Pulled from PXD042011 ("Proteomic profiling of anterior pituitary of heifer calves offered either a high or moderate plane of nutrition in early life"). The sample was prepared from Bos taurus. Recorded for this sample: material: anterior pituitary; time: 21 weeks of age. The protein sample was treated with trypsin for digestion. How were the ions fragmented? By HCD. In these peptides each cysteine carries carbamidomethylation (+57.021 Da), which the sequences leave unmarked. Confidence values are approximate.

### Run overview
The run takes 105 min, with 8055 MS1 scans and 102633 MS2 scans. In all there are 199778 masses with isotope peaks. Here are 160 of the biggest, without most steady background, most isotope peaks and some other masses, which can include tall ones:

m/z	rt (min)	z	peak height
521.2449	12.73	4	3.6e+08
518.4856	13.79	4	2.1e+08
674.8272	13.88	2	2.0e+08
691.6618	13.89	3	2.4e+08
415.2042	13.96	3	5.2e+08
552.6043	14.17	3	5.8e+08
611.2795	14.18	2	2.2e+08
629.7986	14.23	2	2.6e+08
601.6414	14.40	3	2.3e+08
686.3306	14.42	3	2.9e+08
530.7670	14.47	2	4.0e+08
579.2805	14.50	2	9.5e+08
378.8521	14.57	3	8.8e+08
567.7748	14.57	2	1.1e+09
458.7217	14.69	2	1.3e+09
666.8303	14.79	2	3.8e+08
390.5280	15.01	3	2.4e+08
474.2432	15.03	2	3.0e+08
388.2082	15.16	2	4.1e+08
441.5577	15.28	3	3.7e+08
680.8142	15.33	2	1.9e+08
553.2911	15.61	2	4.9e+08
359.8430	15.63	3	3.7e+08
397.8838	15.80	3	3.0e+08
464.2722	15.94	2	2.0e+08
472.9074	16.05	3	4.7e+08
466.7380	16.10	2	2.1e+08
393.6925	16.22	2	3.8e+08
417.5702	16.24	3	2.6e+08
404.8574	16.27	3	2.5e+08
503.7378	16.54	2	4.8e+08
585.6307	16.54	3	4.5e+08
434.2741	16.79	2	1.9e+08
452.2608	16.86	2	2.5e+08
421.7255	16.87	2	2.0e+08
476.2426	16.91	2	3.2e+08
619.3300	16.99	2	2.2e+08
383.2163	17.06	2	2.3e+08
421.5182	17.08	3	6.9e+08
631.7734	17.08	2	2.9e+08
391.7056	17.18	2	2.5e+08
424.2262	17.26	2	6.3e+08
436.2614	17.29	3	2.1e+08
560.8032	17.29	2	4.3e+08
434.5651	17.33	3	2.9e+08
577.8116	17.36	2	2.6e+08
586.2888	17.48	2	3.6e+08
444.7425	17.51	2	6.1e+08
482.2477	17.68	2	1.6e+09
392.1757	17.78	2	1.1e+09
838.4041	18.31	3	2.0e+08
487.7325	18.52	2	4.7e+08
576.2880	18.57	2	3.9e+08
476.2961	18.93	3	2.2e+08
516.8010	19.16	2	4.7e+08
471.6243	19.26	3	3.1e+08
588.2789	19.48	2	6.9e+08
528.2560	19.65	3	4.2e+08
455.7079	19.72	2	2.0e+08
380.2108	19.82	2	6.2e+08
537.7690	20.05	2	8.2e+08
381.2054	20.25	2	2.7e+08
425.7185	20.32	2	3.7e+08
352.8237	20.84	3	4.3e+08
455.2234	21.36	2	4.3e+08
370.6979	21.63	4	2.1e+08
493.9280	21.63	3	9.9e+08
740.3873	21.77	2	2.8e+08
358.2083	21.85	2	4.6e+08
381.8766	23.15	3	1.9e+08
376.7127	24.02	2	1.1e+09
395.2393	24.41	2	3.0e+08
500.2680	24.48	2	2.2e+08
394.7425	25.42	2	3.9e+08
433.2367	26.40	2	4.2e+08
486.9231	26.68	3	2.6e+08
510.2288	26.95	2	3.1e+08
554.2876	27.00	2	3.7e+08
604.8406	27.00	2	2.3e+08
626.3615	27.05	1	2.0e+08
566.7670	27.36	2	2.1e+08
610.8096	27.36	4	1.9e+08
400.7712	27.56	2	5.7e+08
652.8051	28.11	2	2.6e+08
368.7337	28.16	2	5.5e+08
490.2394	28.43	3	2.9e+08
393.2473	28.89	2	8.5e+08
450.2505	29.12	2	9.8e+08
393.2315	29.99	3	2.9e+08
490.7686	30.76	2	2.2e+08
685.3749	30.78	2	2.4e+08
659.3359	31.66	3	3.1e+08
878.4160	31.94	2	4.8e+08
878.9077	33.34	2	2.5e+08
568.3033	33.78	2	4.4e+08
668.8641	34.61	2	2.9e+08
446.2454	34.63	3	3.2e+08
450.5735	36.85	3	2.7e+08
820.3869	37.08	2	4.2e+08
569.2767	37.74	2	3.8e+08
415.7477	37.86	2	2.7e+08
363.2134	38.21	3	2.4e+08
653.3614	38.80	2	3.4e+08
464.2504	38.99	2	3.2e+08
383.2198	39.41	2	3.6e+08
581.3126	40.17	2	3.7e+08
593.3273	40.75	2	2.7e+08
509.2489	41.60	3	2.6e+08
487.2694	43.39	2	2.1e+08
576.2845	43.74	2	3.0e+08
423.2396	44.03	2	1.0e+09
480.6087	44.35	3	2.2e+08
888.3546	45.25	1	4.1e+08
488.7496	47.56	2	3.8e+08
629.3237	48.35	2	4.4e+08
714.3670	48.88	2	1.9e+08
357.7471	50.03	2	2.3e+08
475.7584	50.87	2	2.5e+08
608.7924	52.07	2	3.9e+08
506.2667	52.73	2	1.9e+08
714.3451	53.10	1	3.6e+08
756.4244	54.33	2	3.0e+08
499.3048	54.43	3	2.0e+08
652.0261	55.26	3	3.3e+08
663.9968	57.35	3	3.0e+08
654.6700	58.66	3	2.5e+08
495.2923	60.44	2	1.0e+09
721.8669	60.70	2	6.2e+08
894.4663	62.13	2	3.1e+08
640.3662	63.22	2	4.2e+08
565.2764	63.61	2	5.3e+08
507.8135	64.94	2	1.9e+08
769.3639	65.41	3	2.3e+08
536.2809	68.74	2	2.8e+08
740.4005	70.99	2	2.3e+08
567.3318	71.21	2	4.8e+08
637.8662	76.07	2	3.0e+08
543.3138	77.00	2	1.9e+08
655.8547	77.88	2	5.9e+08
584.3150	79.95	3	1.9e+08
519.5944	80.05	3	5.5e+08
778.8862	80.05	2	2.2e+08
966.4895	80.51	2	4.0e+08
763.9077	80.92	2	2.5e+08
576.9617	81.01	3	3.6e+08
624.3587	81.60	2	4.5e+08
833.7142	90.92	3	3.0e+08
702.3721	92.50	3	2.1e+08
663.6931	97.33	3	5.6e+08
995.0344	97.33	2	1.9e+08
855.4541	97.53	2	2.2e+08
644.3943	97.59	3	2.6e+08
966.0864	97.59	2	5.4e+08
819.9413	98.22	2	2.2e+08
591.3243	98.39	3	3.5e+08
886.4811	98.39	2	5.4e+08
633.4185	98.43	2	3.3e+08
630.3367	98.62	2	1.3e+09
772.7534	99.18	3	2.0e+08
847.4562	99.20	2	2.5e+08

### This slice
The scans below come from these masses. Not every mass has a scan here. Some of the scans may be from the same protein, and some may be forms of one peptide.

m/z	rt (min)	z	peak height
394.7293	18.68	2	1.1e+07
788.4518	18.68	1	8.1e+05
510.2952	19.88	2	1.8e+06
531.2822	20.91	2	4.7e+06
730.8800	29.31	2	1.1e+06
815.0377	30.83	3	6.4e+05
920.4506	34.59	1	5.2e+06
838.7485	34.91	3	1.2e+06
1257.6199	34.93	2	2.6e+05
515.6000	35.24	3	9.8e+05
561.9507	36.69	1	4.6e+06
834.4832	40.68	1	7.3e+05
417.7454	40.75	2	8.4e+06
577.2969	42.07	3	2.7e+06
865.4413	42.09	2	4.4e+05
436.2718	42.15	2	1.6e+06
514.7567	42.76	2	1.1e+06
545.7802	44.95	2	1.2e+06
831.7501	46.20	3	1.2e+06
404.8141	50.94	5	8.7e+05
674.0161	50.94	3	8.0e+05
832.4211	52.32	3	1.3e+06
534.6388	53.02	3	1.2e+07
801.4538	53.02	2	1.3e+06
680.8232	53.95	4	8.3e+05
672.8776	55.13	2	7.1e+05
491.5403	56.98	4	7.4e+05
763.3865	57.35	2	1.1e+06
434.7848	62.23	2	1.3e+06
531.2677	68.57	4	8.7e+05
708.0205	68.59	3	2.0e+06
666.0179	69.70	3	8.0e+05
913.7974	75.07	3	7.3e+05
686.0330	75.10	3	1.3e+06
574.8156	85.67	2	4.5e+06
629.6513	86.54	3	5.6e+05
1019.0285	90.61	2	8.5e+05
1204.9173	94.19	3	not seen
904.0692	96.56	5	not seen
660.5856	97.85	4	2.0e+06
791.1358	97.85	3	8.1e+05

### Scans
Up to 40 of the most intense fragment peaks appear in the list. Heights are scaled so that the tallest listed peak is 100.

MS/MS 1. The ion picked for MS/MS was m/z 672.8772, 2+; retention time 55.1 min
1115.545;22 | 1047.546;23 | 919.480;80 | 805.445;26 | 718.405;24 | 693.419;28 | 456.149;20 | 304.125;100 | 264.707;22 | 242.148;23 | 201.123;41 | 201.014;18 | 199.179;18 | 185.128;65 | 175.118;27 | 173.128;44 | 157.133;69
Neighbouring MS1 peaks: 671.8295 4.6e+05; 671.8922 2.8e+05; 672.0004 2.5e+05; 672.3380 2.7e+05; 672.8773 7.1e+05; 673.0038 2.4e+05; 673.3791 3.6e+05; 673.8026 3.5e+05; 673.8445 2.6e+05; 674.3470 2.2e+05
Best candidate: ALLQNSSLTELR
Confidence: 0.99
Fragment ions: y1 +R (175.118), y6 (718.405), y7 +S (805.445), y8 +N (919.480), y9 +Q (1047.546), b2 +AL (185.128), a2 (157.133), int. SL-CO (173.128), int. SL (201.123), int. LQ (242.148)

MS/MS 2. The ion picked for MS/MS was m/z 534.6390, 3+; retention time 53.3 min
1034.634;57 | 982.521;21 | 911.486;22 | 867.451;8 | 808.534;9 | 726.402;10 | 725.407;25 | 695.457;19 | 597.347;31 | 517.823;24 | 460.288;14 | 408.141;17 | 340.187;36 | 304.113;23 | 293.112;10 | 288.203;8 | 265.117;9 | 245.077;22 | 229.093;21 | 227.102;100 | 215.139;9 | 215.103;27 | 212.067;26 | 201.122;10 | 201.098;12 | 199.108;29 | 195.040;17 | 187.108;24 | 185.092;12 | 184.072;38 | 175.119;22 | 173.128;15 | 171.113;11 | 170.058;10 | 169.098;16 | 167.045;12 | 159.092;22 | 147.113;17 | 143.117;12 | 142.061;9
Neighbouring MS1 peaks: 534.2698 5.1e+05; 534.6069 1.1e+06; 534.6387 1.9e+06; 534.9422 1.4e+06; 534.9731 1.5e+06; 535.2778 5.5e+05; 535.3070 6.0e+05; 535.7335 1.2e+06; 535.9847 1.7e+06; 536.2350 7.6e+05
Best candidate: NNPEIPELPRPVVK
Confidence: 0.90
Fragment ions: y1 +K (147.113), y3^2 +VV (173.128), y6 +PRP (695.457), y7 +L (808.534), y9 +PE (1034.634), y9^2 (517.823), b2 +NN (229.093), y8-H2O^2 (460.288), b2-NH3 (212.067), a2 (201.098), int. PEI (340.187)

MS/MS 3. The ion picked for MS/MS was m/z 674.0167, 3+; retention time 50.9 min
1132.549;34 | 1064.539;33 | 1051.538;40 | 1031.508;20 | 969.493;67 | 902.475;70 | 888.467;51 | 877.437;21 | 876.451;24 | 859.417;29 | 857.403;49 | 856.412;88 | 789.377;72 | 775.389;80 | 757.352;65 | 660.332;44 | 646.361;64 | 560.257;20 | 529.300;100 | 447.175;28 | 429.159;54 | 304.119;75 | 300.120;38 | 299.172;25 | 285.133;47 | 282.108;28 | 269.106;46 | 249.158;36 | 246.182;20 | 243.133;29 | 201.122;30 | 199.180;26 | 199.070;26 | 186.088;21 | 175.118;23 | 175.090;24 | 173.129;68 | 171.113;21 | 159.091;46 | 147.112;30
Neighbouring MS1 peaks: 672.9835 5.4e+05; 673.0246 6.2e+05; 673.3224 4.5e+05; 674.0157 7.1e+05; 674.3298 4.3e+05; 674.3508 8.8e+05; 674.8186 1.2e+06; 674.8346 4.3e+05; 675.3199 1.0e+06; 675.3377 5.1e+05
Best candidate: ERVEAGDVIYIEANSGAVK
Confidence: 0.90
Fragment ions: y1 +K (147.112), y2 +V (246.182), y7 (646.361), y8 +E (775.389), y9 +I (888.467), y10 +Y (1051.538), b7 (757.352), b8 +V (856.412), b9 +I (969.493), b10 +Y (1132.549)

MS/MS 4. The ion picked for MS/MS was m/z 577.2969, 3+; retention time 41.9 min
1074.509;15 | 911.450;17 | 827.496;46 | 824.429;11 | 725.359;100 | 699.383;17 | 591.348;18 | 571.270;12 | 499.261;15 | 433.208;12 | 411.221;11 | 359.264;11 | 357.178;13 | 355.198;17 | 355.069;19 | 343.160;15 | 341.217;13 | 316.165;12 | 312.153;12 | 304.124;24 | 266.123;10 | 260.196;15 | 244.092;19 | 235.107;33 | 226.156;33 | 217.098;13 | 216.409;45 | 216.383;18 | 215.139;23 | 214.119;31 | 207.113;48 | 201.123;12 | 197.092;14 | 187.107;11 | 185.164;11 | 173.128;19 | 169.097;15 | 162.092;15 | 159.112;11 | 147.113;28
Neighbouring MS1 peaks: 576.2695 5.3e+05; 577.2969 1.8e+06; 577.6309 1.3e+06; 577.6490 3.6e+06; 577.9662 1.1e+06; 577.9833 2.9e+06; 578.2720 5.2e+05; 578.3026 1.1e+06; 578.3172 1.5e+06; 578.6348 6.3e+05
Best candidate: VNELSLYSVPEHQSK
Confidence: 0.99
Fragment ions: y1 +K (147.113), y4 +HQS (499.261), y6 +PE (725.359), y7 +V (824.429), y8 +S (911.450), y9 +Y (1074.509), b2 +VN (214.119), b3 +E (343.160), b2-NH3 (197.092), int. NEL (357.178)

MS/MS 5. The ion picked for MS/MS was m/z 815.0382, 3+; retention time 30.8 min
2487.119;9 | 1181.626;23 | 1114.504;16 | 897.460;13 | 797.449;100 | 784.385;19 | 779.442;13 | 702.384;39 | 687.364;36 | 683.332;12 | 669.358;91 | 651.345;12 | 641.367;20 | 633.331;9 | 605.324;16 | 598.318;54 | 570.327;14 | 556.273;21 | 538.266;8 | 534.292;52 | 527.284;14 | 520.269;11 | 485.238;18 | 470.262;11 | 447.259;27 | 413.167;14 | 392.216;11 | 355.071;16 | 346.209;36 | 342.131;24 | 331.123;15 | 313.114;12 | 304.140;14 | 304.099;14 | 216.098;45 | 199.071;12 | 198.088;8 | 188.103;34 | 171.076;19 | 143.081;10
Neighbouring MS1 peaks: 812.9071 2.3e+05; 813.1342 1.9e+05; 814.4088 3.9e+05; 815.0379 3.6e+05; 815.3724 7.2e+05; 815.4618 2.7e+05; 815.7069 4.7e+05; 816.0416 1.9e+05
Best candidate: NTDYSELHQQNTDLTYQTGSK
Confidence: 0.90
Fragment ions: y4 (392.216), y5 +Q (520.269), y6 +Y (683.332), y7 +T (784.385), y8 +L (897.460), y19^2 (1114.504), b2 +NT (216.098), b3 +D (331.123), b2-H2O (198.088), b2-NH3 (199.071), b3-H2O (313.114), a2 (188.103)

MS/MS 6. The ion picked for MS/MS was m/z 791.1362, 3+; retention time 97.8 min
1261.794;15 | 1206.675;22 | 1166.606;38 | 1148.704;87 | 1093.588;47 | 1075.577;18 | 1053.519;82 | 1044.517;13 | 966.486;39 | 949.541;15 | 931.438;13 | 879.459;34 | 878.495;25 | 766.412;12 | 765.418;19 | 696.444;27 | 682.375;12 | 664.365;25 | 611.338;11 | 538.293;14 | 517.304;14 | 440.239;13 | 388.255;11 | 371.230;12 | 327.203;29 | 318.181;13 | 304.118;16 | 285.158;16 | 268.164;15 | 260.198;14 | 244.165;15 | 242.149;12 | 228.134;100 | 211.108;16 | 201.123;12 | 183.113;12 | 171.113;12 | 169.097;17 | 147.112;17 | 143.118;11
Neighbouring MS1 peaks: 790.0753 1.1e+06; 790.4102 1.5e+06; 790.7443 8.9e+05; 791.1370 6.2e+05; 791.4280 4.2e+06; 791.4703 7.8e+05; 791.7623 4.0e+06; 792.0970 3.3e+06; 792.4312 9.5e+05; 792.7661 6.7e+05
Best candidate: LNVAAELVQTALPLELPQVKPK
Confidence: 0.90
Fragment ions: y1 +K (147.112), y2 +P (244.165), y6 (696.444), y10 (1148.704), y11 +L (1261.794), b2 +LN (228.134), b3 +V (327.203), b2-NH3 (211.108), b11-NH3 (1093.588), b12-NH3 (1206.675), int. VAA (242.149), int. NVA (285.158)
Looks chimeric with: FGLALAVAGGVVNSALYNVDAGHR (3+), giving b3 (318.181), y4 (440.239), y8 (931.438), y9 (1044.517)

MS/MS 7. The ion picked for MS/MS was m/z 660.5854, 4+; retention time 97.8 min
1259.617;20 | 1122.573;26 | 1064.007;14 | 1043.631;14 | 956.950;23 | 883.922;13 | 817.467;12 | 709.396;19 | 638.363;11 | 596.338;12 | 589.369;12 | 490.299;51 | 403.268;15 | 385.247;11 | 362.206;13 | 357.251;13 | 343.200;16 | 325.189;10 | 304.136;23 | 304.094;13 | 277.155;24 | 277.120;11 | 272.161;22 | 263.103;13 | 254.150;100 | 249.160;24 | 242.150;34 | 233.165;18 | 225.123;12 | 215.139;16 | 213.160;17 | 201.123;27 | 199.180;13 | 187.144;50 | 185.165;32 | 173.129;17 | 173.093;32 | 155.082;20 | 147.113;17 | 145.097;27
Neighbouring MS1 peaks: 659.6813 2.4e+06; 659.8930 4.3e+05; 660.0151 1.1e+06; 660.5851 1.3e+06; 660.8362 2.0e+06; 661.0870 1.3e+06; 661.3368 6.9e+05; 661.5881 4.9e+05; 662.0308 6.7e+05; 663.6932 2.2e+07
Best candidate: ATVLQTLFEDYVHSSEETVSGAKK
Confidence: 0.90
Fragment ions: y1 +K (147.113), y4 +GAK (403.268), y5 +S (490.299), y6 +V (589.369), y11 (1122.573), y12 +H (1259.617), y17^2 (956.950), y19^2 +TL (1064.007), b2 +AT (173.093), b3 +V (272.161), b4 +L (385.247), b2-H2O (155.082), b3-H2O (254.150), b6-H2O (596.338), a2 (145.097), a4 (357.251), int. TV-CO (173.129), int. VL-CO (185.165), int. TL-CO (187.144), int. TV (201.123), int. VL (213.160), int. TL (215.139), int. LQ (242.150), int. FE (277.120), int. LQT-H2O (325.189), int. LQT (343.200), int. TLF (362.206)

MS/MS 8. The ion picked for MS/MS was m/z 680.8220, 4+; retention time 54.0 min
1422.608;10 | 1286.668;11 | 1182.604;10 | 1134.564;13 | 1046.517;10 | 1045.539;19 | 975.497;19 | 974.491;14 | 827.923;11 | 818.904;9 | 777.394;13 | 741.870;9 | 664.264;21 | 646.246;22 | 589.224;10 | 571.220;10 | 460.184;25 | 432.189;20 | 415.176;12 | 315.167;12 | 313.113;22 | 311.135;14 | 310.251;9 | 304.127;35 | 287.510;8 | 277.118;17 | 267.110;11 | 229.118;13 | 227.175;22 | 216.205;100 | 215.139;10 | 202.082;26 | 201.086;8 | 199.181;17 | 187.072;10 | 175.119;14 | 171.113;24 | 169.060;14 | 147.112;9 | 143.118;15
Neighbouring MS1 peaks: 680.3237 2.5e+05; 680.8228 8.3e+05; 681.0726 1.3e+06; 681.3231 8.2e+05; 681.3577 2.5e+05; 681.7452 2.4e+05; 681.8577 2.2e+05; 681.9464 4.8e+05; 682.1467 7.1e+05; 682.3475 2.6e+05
Best candidate: EGSGFEGLDSSTANSVELEELRHEK
Confidence: 0.90
Fragment ions: y1 +K (147.112), y9 (1182.604), y12^2 +NSV (741.870), y13^2 +A (777.394), y14^2 +T (827.923), b2 +EG (187.072), b7 (664.264), y14-H2O^2 (818.904), b2-H2O (169.060), b4-H2O (313.113), b5-H2O (460.184), b6-H2O (589.224), b7-H2O (646.246), int. GSG (202.082)

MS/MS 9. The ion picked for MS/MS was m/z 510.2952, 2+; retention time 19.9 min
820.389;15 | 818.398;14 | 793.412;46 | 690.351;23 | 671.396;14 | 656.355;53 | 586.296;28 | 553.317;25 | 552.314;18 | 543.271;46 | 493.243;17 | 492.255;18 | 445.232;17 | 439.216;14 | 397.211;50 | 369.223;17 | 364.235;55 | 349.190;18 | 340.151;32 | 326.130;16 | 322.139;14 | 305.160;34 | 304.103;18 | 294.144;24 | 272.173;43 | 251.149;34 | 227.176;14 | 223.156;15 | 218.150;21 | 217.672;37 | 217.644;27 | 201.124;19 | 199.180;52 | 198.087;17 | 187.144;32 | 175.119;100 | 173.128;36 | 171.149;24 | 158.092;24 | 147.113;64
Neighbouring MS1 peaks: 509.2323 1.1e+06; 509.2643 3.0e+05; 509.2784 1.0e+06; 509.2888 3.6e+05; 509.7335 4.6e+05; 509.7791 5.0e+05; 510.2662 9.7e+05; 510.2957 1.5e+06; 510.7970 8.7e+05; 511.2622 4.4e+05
Best candidate: LLHLGHMAK
Confidence: 0.99
Fragment ions: y1 +K (147.113), y2 +A (218.150), y3 +M (349.190), y5 +GH (543.271), y6 +L (656.355), y7 +H (793.412), y7^2 (397.211), b2 +LL (227.176), b3 +H (364.235), b6 +LGH (671.396), y2-NH3 (201.124), a2 (199.180), int. GHM (326.130), int. HLGH (445.232)

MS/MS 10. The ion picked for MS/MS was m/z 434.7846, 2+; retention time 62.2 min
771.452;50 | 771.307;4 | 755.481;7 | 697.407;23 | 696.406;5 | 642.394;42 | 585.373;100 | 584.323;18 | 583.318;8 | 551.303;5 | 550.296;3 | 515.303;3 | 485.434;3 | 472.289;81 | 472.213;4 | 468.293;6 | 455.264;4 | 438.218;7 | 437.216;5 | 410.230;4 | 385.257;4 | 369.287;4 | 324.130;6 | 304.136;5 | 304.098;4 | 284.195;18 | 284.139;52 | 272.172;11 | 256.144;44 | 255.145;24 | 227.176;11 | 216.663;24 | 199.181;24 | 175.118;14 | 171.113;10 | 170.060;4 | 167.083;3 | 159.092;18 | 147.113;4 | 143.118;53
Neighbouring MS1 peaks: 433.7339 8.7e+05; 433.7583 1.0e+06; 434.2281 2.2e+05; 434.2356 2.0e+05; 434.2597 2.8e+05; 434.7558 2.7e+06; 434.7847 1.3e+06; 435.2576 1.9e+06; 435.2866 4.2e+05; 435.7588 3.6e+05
Best candidate: ILGIPLSR
Confidence: 0.85
Fragment ions: y1 +R (175.118), y4 +PLS (472.289), y5 +I (585.373), y6 +G (642.394), y7 +L (755.481), b2 +IL (227.176), b3 +G (284.195), y4-NH3 (455.264), a2 (199.181), int. LG-CO (143.118), int. LG (171.113)

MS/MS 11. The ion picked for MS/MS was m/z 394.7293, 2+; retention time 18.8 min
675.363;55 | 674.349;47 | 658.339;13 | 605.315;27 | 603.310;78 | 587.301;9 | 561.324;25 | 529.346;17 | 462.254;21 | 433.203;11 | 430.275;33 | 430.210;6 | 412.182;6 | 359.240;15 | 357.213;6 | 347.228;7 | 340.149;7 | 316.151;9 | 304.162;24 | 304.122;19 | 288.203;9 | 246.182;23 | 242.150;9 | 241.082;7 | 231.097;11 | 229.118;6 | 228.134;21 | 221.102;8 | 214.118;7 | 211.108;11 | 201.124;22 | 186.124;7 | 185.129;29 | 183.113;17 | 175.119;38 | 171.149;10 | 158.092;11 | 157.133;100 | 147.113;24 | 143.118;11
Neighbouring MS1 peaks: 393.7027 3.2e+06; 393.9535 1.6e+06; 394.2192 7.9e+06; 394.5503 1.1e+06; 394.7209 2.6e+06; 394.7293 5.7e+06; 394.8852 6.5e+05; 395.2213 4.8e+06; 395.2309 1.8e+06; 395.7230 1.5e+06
Best candidate: INVSEVK
Confidence: 0.98
Fragment ions: y1 +K (147.113), y2 +V (246.182), y4 +SE (462.254), y5 +V (561.324), y6 +N (675.363), b2 +IN (228.134), y3-H2O (357.213), y6-NH3 (658.339), b2-NH3 (211.108), int. VSE (316.151)

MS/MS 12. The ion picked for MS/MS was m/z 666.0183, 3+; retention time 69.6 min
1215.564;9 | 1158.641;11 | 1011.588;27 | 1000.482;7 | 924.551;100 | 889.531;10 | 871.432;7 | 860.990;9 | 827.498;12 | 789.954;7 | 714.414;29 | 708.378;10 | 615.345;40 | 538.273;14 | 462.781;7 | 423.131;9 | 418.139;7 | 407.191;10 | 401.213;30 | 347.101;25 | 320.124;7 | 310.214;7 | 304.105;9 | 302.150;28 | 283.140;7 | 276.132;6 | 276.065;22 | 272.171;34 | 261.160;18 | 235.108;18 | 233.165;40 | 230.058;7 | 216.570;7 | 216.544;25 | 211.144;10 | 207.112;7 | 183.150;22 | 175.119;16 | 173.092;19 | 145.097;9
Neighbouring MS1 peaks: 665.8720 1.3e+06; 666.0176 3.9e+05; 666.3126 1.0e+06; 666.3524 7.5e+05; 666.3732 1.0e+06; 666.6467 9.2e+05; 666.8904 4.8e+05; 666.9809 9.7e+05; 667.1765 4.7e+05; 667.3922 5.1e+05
Best candidate: CDAAVNLAGENILNPLRR
Confidence: 0.60
Fragment ions: y1 +R (175.119), y14^2 (789.954), y16^2 +AA (860.990), b2 +CD (276.065), b3 +A (347.101), b4 +A (418.139)

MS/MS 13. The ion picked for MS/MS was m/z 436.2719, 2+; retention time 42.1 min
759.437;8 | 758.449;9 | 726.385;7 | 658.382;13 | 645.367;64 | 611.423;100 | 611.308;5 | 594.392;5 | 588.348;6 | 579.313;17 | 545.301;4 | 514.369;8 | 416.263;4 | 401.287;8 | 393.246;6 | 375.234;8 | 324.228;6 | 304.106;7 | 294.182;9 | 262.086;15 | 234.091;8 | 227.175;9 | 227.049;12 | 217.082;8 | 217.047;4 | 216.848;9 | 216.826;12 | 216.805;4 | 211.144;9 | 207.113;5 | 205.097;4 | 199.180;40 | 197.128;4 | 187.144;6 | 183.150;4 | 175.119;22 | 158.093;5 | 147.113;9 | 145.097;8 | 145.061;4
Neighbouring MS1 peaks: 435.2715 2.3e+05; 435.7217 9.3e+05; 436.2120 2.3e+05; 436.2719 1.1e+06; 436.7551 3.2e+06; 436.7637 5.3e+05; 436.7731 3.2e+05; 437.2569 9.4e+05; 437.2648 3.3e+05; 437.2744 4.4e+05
Best candidate: LLGNVSLR
Confidence: 0.98
Fragment ions: y1 +R (175.119), y3 +SL (375.234), y5 +NV (588.348), y6 +G (645.367), y7 +L (758.449), b2 +LL (227.175), y1-NH3 (158.093), a2 (199.180)

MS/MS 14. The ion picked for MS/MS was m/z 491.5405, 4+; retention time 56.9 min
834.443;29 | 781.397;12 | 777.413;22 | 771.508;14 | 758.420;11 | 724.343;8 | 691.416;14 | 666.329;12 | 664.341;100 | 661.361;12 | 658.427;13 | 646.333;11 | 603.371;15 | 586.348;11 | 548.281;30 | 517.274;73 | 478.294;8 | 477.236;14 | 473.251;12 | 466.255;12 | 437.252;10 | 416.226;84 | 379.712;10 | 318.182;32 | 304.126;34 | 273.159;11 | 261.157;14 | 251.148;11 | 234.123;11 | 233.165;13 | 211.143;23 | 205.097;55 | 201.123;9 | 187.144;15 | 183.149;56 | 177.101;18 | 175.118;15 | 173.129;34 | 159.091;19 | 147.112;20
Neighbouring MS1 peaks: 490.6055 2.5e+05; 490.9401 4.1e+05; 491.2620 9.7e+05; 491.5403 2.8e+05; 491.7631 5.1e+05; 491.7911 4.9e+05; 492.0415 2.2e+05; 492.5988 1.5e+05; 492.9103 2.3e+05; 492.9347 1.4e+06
Best candidate: GYRRPVLLLHPLGGWTK
Confidence: 0.90
Fragment ions: y1 +K (147.112), y5 (548.281), y6 +L (661.361), y7 +P (758.420), y7^2 (379.712), b8^2 (478.294), b10^2 +LH (603.371), y3-H2O (416.226), y4-H2O (473.251), imm(W) (159.091)
Looks chimeric with: FGLFTPGSR (2+), giving y1 (175.118), b2 (205.097), b3 (318.182), y5 (517.274), y6 (664.341), y8 (834.443)

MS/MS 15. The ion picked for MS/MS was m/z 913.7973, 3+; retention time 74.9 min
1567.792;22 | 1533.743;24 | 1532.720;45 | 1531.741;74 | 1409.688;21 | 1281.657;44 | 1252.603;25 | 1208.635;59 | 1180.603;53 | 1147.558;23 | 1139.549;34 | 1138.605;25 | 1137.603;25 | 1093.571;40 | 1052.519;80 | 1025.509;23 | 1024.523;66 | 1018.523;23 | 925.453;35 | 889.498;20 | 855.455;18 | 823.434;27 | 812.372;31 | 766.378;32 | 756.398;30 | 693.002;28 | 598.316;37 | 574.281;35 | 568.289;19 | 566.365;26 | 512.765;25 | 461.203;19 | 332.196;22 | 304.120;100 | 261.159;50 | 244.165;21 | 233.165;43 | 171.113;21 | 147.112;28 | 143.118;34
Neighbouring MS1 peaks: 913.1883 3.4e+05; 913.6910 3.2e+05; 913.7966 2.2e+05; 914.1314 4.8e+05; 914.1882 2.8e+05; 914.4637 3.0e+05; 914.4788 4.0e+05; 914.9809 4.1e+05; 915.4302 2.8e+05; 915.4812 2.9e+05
Best candidate: IGCHGSSLLVLAPSEAEYVNSLASHK
Confidence: 0.90
Fragment ions: y1 +K (147.112), y7 (756.398), y8 +V (855.455), y9 +Y (1018.523), y10 +E (1147.558), y10^2 (574.281), y14 (1531.741), y14^2 (766.378), b2 +IG (171.113), b8 (812.372), b9 +L (925.453), b10 +V (1024.523), b10^2 (512.765), b11 +L (1137.603), b12 +A (1208.635), a2 (143.118), b11 iso1 (1138.605)

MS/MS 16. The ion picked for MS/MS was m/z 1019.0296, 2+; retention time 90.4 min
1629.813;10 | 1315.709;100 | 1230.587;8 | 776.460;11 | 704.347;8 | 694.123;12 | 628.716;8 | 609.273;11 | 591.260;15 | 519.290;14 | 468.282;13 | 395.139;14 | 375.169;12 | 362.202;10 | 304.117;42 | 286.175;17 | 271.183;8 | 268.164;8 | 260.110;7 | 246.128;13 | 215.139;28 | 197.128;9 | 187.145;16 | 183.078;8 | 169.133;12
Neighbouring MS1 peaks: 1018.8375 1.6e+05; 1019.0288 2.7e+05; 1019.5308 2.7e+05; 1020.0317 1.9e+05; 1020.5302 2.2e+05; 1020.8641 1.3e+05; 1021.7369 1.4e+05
Best candidate: TLAYCIPVVQSLQAMQSK
Confidence: 0.90
Fragment ions: y3 +QSK (362.202), y12 (1315.709), b2 +TL (215.139), b3 +A (286.175), b5 +YC (609.273), b2-H2O (197.128), b3-H2O (268.164), b5-H2O (591.260), b6-H2O (704.347), a2 (187.145), int. AYC (395.139)

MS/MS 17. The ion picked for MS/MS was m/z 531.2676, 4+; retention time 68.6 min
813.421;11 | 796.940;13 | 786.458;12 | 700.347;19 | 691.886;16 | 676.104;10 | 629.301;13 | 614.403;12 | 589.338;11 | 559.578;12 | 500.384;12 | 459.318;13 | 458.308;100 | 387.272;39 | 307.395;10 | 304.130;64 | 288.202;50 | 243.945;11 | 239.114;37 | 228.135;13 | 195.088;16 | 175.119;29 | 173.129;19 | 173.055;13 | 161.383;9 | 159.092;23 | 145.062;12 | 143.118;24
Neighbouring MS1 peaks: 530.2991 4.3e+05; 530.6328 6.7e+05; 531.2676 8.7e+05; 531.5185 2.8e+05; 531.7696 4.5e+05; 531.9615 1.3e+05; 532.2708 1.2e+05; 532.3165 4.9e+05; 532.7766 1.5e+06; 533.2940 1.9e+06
Best candidate: DGTAAIHFEHAWGDGVAVLR
Confidence: 0.90
Fragment ions: y1 +R (175.119), y2 +L (288.202), y3 +V (387.272), y4 +A (458.308), y6 +GV (614.403), y8 +GD (786.458), b2 +DG (173.055), a2 (145.062), int. GVA (228.135), imm(W) (159.092)

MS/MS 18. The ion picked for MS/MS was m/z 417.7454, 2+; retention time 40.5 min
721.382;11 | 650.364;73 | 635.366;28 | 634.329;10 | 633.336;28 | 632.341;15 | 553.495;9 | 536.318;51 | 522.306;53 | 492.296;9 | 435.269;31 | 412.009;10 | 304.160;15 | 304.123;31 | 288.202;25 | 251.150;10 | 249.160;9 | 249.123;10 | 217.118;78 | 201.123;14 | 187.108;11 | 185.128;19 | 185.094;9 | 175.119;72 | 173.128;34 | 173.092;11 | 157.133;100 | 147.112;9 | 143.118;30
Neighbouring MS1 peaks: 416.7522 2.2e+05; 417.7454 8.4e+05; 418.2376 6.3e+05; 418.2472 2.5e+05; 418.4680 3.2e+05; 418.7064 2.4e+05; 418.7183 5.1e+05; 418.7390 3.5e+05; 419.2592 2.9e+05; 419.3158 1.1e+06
Best candidate: ALQSFIR
Confidence: 0.99
Fragment ions: y1 +R (175.119), y2 +I (288.202), y3 +F (435.269), y4 +S (522.306), y5 +Q (650.364), b2 +AL (185.128), y5-H2O (632.341), y5-NH3 (633.336), a2 (157.133)

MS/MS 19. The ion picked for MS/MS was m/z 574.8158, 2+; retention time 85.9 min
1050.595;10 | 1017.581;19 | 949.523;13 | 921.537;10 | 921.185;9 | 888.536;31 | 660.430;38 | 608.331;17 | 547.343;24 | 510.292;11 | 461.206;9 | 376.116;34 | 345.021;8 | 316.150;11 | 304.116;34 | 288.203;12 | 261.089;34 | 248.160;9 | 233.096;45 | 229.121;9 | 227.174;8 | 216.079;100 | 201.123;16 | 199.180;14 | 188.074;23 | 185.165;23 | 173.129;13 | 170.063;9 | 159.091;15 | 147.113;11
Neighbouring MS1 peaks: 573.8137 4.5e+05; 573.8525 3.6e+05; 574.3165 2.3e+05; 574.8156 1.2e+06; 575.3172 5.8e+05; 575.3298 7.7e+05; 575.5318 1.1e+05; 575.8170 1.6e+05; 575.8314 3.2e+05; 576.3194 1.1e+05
Best candidate: MEDILSVLTK
Confidence: 0.99
Fragment ions: y1 +K (147.113), y2 +T (248.160), y5 +SVL (547.343), y6 +L (660.430), y8 +DI (888.536), y9 +E (1017.581), b2 +ME (261.089), b3 +D (376.116), a2 (233.096)

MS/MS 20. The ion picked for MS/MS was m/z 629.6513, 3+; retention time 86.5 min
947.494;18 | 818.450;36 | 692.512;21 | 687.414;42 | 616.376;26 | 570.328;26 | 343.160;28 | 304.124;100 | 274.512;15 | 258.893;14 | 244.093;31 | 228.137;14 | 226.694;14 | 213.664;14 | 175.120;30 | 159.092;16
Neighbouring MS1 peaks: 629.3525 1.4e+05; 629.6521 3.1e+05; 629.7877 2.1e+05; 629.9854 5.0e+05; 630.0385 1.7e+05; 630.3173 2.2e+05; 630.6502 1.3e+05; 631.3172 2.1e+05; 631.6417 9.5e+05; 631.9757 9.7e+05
Best candidate: NEVQNLNQEMASLLQR
Confidence: 0.90
Fragment ions: y1 +R (175.120), y5 (616.376), y6 +A (687.414), y7 +M (818.450), y8 +E (947.494), b2 +NE (244.093), b3 +V (343.160)

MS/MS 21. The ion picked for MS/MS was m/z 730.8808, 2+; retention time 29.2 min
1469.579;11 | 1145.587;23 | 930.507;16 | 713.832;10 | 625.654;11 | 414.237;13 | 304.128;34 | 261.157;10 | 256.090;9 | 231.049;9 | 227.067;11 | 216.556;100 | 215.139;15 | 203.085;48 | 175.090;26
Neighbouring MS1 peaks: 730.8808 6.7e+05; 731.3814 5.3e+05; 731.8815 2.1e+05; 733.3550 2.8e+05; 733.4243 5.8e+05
Best candidate: AMISQSQIQNVNK
Confidence: 0.90
Fragment ions: y2 +NK (261.157), y8 (930.507), y10 +SQ (1145.587), b2 +AM (203.085), a2 (175.090)

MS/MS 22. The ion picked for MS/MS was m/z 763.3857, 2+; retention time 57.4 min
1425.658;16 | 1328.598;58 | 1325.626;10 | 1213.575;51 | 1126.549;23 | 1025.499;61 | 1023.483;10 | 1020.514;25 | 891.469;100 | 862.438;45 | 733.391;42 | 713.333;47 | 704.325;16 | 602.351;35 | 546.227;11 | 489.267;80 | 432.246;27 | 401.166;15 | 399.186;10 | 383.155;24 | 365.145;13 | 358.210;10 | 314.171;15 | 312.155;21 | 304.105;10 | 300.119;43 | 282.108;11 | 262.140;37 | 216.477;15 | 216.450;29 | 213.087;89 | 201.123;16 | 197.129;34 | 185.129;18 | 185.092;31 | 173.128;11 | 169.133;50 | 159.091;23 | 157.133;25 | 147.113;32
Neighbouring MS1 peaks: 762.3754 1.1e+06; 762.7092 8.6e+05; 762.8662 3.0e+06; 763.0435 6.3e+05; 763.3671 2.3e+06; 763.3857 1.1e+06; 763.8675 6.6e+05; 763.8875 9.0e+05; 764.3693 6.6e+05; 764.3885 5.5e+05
Best candidate: LSTGFEPSQYLQR
Confidence: 0.60
Fragment ions: y7 (891.469), y8 +E (1020.514), y11 +TGF (1325.626), b2 +LS (201.123), a2 (173.128)

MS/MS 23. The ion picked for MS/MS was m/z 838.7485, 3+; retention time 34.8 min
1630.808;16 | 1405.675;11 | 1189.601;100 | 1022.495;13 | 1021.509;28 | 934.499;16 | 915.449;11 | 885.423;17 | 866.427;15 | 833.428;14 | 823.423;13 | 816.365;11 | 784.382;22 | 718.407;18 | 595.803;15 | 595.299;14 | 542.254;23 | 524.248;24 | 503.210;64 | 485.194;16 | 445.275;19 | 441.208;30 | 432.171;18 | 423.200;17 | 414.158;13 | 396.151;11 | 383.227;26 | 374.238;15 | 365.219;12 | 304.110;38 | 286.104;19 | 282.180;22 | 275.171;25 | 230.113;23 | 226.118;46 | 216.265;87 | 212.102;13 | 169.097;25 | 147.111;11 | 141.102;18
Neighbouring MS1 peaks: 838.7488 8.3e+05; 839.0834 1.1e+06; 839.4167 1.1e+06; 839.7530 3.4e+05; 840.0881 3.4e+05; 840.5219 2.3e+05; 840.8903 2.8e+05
Best candidate: DSTQAPAITPQSQPASTDSSVAVQK
Confidence: 0.99
Fragment ions: y1 +K (147.111), y2 +Q (275.171), y3 +V (374.238), y4 +A (445.275), y7 +SSV (718.407), y8 +D (833.428), y9 +T (934.499), y10 +S (1021.509), y12 +PA (1189.601), y12^2 (595.299), b3 +DST (304.110), b4 +Q (432.171), b5 +A (503.210), b8 +PAI (784.382), b9 +T (885.423), b3-H2O (286.104), b4-H2O (414.158), b5-H2O (485.194), b14-NH3 (1405.675), int. AP-CO (141.102), int. AP (169.097), int. TQ-H2O (212.102), int. PQ (226.118), int. TQ (230.113), int. PAI (282.180), int. PAIT (383.227), int. PQSQ (441.208), y12^2 iso1 (595.803)

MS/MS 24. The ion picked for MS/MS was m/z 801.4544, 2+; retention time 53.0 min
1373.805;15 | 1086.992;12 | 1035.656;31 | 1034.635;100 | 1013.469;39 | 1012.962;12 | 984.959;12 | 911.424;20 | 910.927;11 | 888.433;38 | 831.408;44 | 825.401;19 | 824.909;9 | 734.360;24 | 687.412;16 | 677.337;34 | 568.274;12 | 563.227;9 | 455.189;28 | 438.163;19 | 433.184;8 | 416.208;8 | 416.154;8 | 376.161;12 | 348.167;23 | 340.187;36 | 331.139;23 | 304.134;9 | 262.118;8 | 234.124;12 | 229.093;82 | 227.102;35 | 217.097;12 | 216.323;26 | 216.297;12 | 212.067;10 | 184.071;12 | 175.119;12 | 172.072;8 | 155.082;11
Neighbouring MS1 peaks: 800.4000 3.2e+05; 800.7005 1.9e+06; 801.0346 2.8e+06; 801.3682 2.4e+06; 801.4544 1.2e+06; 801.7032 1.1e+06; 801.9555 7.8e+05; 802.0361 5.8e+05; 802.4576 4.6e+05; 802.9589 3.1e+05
Best candidate: NNPEIPELPRPVVK
Confidence: 0.60
Fragment ions: y9 (1034.635), y12 +PEI (1373.805), y12^2 (687.412), b2 +NN (229.093), b4 +PE (455.189), b5 +I (568.274), b2-NH3 (212.067), b4-NH3 (438.163), int. PEI (340.187)

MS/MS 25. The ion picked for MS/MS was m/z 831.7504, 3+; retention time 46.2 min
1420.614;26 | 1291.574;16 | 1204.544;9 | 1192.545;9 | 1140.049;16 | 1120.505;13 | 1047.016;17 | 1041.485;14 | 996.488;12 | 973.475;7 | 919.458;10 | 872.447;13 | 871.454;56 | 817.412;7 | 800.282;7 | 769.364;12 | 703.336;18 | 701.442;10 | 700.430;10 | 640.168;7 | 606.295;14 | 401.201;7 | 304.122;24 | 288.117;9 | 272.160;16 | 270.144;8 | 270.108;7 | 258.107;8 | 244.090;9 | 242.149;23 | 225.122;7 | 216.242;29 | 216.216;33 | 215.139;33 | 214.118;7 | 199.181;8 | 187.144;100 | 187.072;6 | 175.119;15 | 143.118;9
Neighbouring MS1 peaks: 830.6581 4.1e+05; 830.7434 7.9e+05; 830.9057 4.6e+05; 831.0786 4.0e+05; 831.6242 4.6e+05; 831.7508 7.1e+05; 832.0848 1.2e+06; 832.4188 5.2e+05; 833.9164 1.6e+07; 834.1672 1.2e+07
Best candidate: TLGETSYPVENASAPRPSSQFVR
Confidence: 0.90
Fragment ions: y1 +R (175.119), y16^2 (871.454), y18^2 +SY (996.488), y19^2 +T (1047.016), y21^2 +GE (1140.049), b2 +TL (215.139), b3 +G (272.160), b4 +E (401.201), a2 (187.144), int. GE (187.072), int. EN (244.090), int. GET-H2O (270.108), int. GET (288.117)

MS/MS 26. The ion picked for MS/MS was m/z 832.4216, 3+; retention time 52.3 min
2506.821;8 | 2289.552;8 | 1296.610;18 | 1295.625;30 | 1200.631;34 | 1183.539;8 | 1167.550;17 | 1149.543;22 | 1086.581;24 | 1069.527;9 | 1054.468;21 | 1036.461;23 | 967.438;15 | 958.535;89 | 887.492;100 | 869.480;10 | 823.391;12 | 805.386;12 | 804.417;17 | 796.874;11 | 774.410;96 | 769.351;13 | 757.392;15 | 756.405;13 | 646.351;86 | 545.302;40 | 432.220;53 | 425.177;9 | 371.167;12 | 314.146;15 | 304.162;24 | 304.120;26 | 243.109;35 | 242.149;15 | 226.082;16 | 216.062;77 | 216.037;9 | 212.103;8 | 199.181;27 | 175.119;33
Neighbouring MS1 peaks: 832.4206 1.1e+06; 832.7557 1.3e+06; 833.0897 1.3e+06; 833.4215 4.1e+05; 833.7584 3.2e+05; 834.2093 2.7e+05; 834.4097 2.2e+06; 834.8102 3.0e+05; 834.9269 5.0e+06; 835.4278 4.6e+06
Best candidate: IIQDHSEGSSLQNQALQTLQER
Confidence: 0.99
Fragment ions: y1 +R (175.119), y2 +E (304.162), y3 +Q (432.220), y4 +L (545.302), y5 +T (646.351), y6 +Q (774.410), y7 +L (887.492), y8 +A (958.535), y9 +Q (1086.581), y10 +N (1200.631), b7 (823.391), b9 +GS (967.438), b10 +S (1054.468), b11 +L (1167.550), b12 +Q (1295.625), b14^2 +NQ (769.351), y6-H2O (756.405), y6-NH3 (757.392), y7-H2O (869.480), b7-H2O (805.386), b10-H2O (1036.461), b11-H2O (1149.543), a2 (199.181), int. IQ (242.149), int. QN (243.109), int. NQA (314.146), int. QNQ (371.167)

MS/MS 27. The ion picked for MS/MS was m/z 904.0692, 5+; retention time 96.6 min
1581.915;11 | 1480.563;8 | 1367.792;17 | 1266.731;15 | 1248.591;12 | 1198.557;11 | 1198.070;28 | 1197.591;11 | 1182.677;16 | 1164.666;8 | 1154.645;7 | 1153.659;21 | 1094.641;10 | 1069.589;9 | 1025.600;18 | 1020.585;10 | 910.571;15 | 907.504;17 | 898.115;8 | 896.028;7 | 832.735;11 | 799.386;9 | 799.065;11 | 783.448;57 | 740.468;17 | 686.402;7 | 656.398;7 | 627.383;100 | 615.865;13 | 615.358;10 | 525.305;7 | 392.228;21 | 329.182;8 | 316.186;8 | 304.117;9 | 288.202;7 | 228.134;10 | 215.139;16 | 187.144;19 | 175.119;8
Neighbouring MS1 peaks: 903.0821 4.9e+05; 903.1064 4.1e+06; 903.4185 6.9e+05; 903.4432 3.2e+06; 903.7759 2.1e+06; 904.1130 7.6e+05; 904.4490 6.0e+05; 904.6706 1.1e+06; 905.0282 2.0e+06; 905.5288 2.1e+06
Best candidate: LAHVSEPSTCVYALTFETPLVCHPHSLLVYPTLPAALQQR
Confidence: 0.60
Fragment ions: y1 +R (175.119), y5 (615.358), y6 +A (686.402), y7 +P (783.448), y7^2 (392.228), y10 +PTL (1094.641)
Looks chimeric with: VQTLTLQDGLIPLEIR (2+), giving b2 (228.134), y2 (288.202), b3 (329.182), y5 (627.383), b6 (656.398), y6 (740.468), y8 (910.571), y9 (1025.600), b10 (1069.589), y10 (1153.659), b11 (1182.677), y12 (1367.792), y14 (1581.915)

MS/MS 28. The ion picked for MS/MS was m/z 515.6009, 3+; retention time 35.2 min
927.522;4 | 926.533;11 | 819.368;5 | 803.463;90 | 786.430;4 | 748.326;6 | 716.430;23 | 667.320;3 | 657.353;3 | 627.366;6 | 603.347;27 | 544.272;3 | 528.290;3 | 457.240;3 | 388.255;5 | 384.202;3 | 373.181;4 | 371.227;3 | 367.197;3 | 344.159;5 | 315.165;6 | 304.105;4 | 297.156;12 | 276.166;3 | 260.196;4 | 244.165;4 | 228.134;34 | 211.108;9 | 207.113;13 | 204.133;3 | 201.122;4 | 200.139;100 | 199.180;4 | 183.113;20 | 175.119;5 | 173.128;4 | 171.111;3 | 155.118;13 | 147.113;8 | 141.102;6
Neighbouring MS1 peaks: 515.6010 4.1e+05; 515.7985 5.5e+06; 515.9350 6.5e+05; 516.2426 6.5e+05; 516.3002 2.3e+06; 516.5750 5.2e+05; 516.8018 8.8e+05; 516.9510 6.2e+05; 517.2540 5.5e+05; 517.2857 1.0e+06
Best candidate: RESPYDAVVFHPK
Confidence: 0.90
Fragment ions: y1 +K (147.113), y2 +P (244.165), y4 +FH (528.290), y5 +V (627.366), b3 +RES (373.181), b6 +PYD (748.326), b7 +A (819.368)

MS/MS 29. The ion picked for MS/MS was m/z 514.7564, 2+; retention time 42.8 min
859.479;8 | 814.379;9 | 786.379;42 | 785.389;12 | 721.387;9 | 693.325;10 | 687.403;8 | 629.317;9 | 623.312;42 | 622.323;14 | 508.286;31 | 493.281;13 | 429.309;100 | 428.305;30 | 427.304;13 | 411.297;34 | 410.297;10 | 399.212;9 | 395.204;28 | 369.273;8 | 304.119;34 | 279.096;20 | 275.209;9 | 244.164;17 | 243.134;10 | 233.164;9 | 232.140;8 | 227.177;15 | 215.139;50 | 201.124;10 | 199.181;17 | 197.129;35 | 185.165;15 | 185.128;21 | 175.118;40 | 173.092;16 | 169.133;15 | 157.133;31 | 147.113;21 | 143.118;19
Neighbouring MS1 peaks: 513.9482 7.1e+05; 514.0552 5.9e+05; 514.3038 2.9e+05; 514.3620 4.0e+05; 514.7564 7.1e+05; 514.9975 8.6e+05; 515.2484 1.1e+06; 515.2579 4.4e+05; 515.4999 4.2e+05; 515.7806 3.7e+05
Best candidate: EIYDLYGR
Confidence: 0.99
Fragment ions: y1 +R (175.118), y2 +G (232.140), y3 +Y (395.204), y4 +L (508.286), y5 +D (623.312), y6 +Y (786.379), b2 +EI (243.134), a2 (215.139)

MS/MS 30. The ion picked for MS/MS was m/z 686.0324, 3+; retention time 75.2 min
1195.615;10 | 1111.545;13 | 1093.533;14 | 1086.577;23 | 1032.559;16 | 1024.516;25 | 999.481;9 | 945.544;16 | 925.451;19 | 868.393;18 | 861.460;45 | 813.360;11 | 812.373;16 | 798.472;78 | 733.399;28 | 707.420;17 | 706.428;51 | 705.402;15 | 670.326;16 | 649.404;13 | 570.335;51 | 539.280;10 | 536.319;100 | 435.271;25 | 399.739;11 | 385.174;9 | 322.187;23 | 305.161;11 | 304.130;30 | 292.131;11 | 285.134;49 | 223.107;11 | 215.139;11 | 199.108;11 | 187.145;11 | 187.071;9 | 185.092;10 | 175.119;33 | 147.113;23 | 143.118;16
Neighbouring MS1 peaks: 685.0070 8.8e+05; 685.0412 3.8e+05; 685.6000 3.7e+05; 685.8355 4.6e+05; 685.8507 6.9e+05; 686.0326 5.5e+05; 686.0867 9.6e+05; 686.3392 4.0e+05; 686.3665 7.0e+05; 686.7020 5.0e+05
Best candidate: RTLAAGYQYSFPELGAALK
Confidence: 0.90
Fragment ions: y1 +K (147.113), y8 (798.472), y8^2 (399.739), y9 +F (945.544), y10 +S (1032.559), y11 +Y (1195.615), b6 (570.335), b7 +Y (733.399), b8 +Q (861.460), b9 +Y (1024.516), b10 +S (1111.545), b10-H2O (1093.533), a7 (705.402), int. AGY (292.131), int. PELGAA (539.280)

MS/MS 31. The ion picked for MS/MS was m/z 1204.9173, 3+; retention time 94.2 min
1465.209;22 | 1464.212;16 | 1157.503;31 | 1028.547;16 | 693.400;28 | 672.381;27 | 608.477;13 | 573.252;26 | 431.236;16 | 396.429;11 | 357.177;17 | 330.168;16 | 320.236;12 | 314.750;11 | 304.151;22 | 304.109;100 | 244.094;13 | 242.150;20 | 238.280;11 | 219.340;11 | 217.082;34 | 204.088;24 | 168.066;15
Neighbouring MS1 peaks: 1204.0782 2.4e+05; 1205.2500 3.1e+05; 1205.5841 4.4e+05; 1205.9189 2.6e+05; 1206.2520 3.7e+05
Best candidate: SELQDIEAQQVSEAESAREQLQDLQDQIAGQR
Confidence: 0.60
Fragment ions: y4 (431.236), y6 +QI (672.381), y9 +LQD (1028.547), y26^2 (1464.212), b2 +SE (217.082), b3 +L (330.168), b5 +QD (573.252), int. IAG (242.150), int. LQD (357.177)

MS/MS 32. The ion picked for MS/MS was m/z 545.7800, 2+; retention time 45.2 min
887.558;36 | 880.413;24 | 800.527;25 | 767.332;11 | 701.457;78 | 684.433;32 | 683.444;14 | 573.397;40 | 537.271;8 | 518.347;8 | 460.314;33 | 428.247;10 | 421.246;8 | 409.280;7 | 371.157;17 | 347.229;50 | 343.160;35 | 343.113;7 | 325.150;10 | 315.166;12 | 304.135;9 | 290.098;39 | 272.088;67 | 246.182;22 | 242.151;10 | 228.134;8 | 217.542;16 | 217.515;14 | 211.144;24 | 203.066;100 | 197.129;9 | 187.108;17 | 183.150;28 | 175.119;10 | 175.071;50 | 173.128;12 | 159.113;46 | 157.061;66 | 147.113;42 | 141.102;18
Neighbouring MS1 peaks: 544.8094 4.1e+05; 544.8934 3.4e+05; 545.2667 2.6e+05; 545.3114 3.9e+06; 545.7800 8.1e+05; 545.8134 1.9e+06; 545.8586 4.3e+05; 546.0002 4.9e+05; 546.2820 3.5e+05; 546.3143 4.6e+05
Best candidate: PLLDDSQFR
Confidence: 0.75
Fragment ions: y1 +R (175.119), y6 (767.332), y7 +L (880.413), b2 +PL (211.144), b4-H2O (421.246), a2 (183.150)

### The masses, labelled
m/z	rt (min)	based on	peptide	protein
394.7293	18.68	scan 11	INVSEVK	DDX31
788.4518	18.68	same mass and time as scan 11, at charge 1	INVSEVK	DDX31
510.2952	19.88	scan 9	LLHLGHMAK	DDX31
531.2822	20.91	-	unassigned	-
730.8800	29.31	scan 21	AMISQSQIQNVNK	IFI44L
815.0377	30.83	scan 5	NTDYSELHQQNTDLTYQTGSK	GOLGA5
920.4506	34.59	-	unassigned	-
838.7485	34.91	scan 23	DSTQAPAITPQSQPASTDSSVAVQK	CPT2
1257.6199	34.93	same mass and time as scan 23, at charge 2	DSTQAPAITPQSQPASTDSSVAVQK	CPT2
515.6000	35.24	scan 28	RESPYDAVVFHPK	HMBS
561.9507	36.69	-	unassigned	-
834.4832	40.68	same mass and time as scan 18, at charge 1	ALQSFIR	DDX31
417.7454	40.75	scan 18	ALQSFIR	DDX31
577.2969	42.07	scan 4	VNELSLYSVPEHQSK	APOO
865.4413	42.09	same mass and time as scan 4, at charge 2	VNELSLYSVPEHQSK	APOO
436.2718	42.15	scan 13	LLGNVSLR	IFI44L
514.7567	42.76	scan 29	EIYDLYGR	DNAJB2
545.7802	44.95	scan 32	PLLDDSQFR (uncertain)	CPT2, if the peptide is right
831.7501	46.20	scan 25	TLGETSYPVENASAPRPSSQFVR	GOLGA5
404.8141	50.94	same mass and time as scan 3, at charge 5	ERVEAGDVIYIEANSGAVK	RUVBL1
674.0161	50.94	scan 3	ERVEAGDVIYIEANSGAVK	RUVBL1
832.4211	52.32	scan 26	IIQDHSEGSSLQNQALQTLQER	GOLGA5
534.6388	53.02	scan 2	NNPEIPELPRPVVK	DDX31
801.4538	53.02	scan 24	NNPEIPELPRPVVK (uncertain)	DDX31, if the peptide is right
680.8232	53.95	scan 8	EGSGFEGLDSSTANSVELEELRHEK	GOLGA5
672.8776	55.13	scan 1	ALLQNSSLTELR	LMOD1
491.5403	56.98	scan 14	GYRRPVLLLHPLGGWTK	PAPSS1
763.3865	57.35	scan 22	LSTGFEPSQYLQR (uncertain)	CPT2, if the peptide is right
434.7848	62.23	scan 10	ILGIPLSR	IFI44L
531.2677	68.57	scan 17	DGTAAIHFEHAWGDGVAVLR	CPT2
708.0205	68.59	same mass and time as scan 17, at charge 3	DGTAAIHFEHAWGDGVAVLR	CPT2
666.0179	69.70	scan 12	CDAAVNLAGENILNPLRR (uncertain)	SDR39U1, if the peptide is right
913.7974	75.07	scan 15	IGCHGSSLLVLAPSEAEYVNSLASHK	DDX31
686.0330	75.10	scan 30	RTLAAGYQYSFPELGAALK	a variant or close relative of SDR39U1
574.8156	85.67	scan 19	MEDILSVLTK	DDX31
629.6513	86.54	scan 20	NEVQNLNQEMASLLQR	GOLGA5
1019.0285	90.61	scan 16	TLAYCIPVVQSLQAMQSK	DDX31
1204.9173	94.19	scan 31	SELQDIEAQQVSEAESAREQLQDLQDQIAGQR (uncertain)	GOLGA5, if the peptide is right
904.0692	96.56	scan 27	LAHVSEPSTCVYALTFETPLVCHPHSLLVYPTLPAALQQR (uncertain)	GNPTG, if the peptide is right
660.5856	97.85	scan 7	ATVLQTLFEDYVHSSEETVSGAKK	DDX31
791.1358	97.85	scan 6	LNVAAELVQTALPLELPQVKPK	AVEN

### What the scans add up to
- Scans 2, 7, 9, 11, 15, 16, 18 and 19: 8 peptides of ATP-dependent RNA helicase (DDX31, A0AAA9RRF7). These scans cover residues 109-122, 184-201, 524-566, 592-622 and 639-647 of its 736 residues. Scan 24 may belong here too.
- Scans 5, 8, 20, 25 and 26: 5 peptides of Golgin subfamily A member 5 (GOLGA5, A5D7A5). These scans cover residues 40-60, 91-113, 237-252, 333-354 and 452-476 of its 732 residues. Scan 31 may belong here too.
- Scans 10, 13 and 21: 3 peptides of Interferon-induced protein 44-like (IFI44L, E1BF69). These scans cover residues 18-25 and 379-399 of its 441 residues.
- Scans 17 and 23: 2 peptides of Carnitine O-palmitoyltransferase 2, mitochondrial (CPT2, Q2KJB7). These scans cover residues 363-382 and 390-414 of its 658 residues. Scans 22 and 32 may belong here too.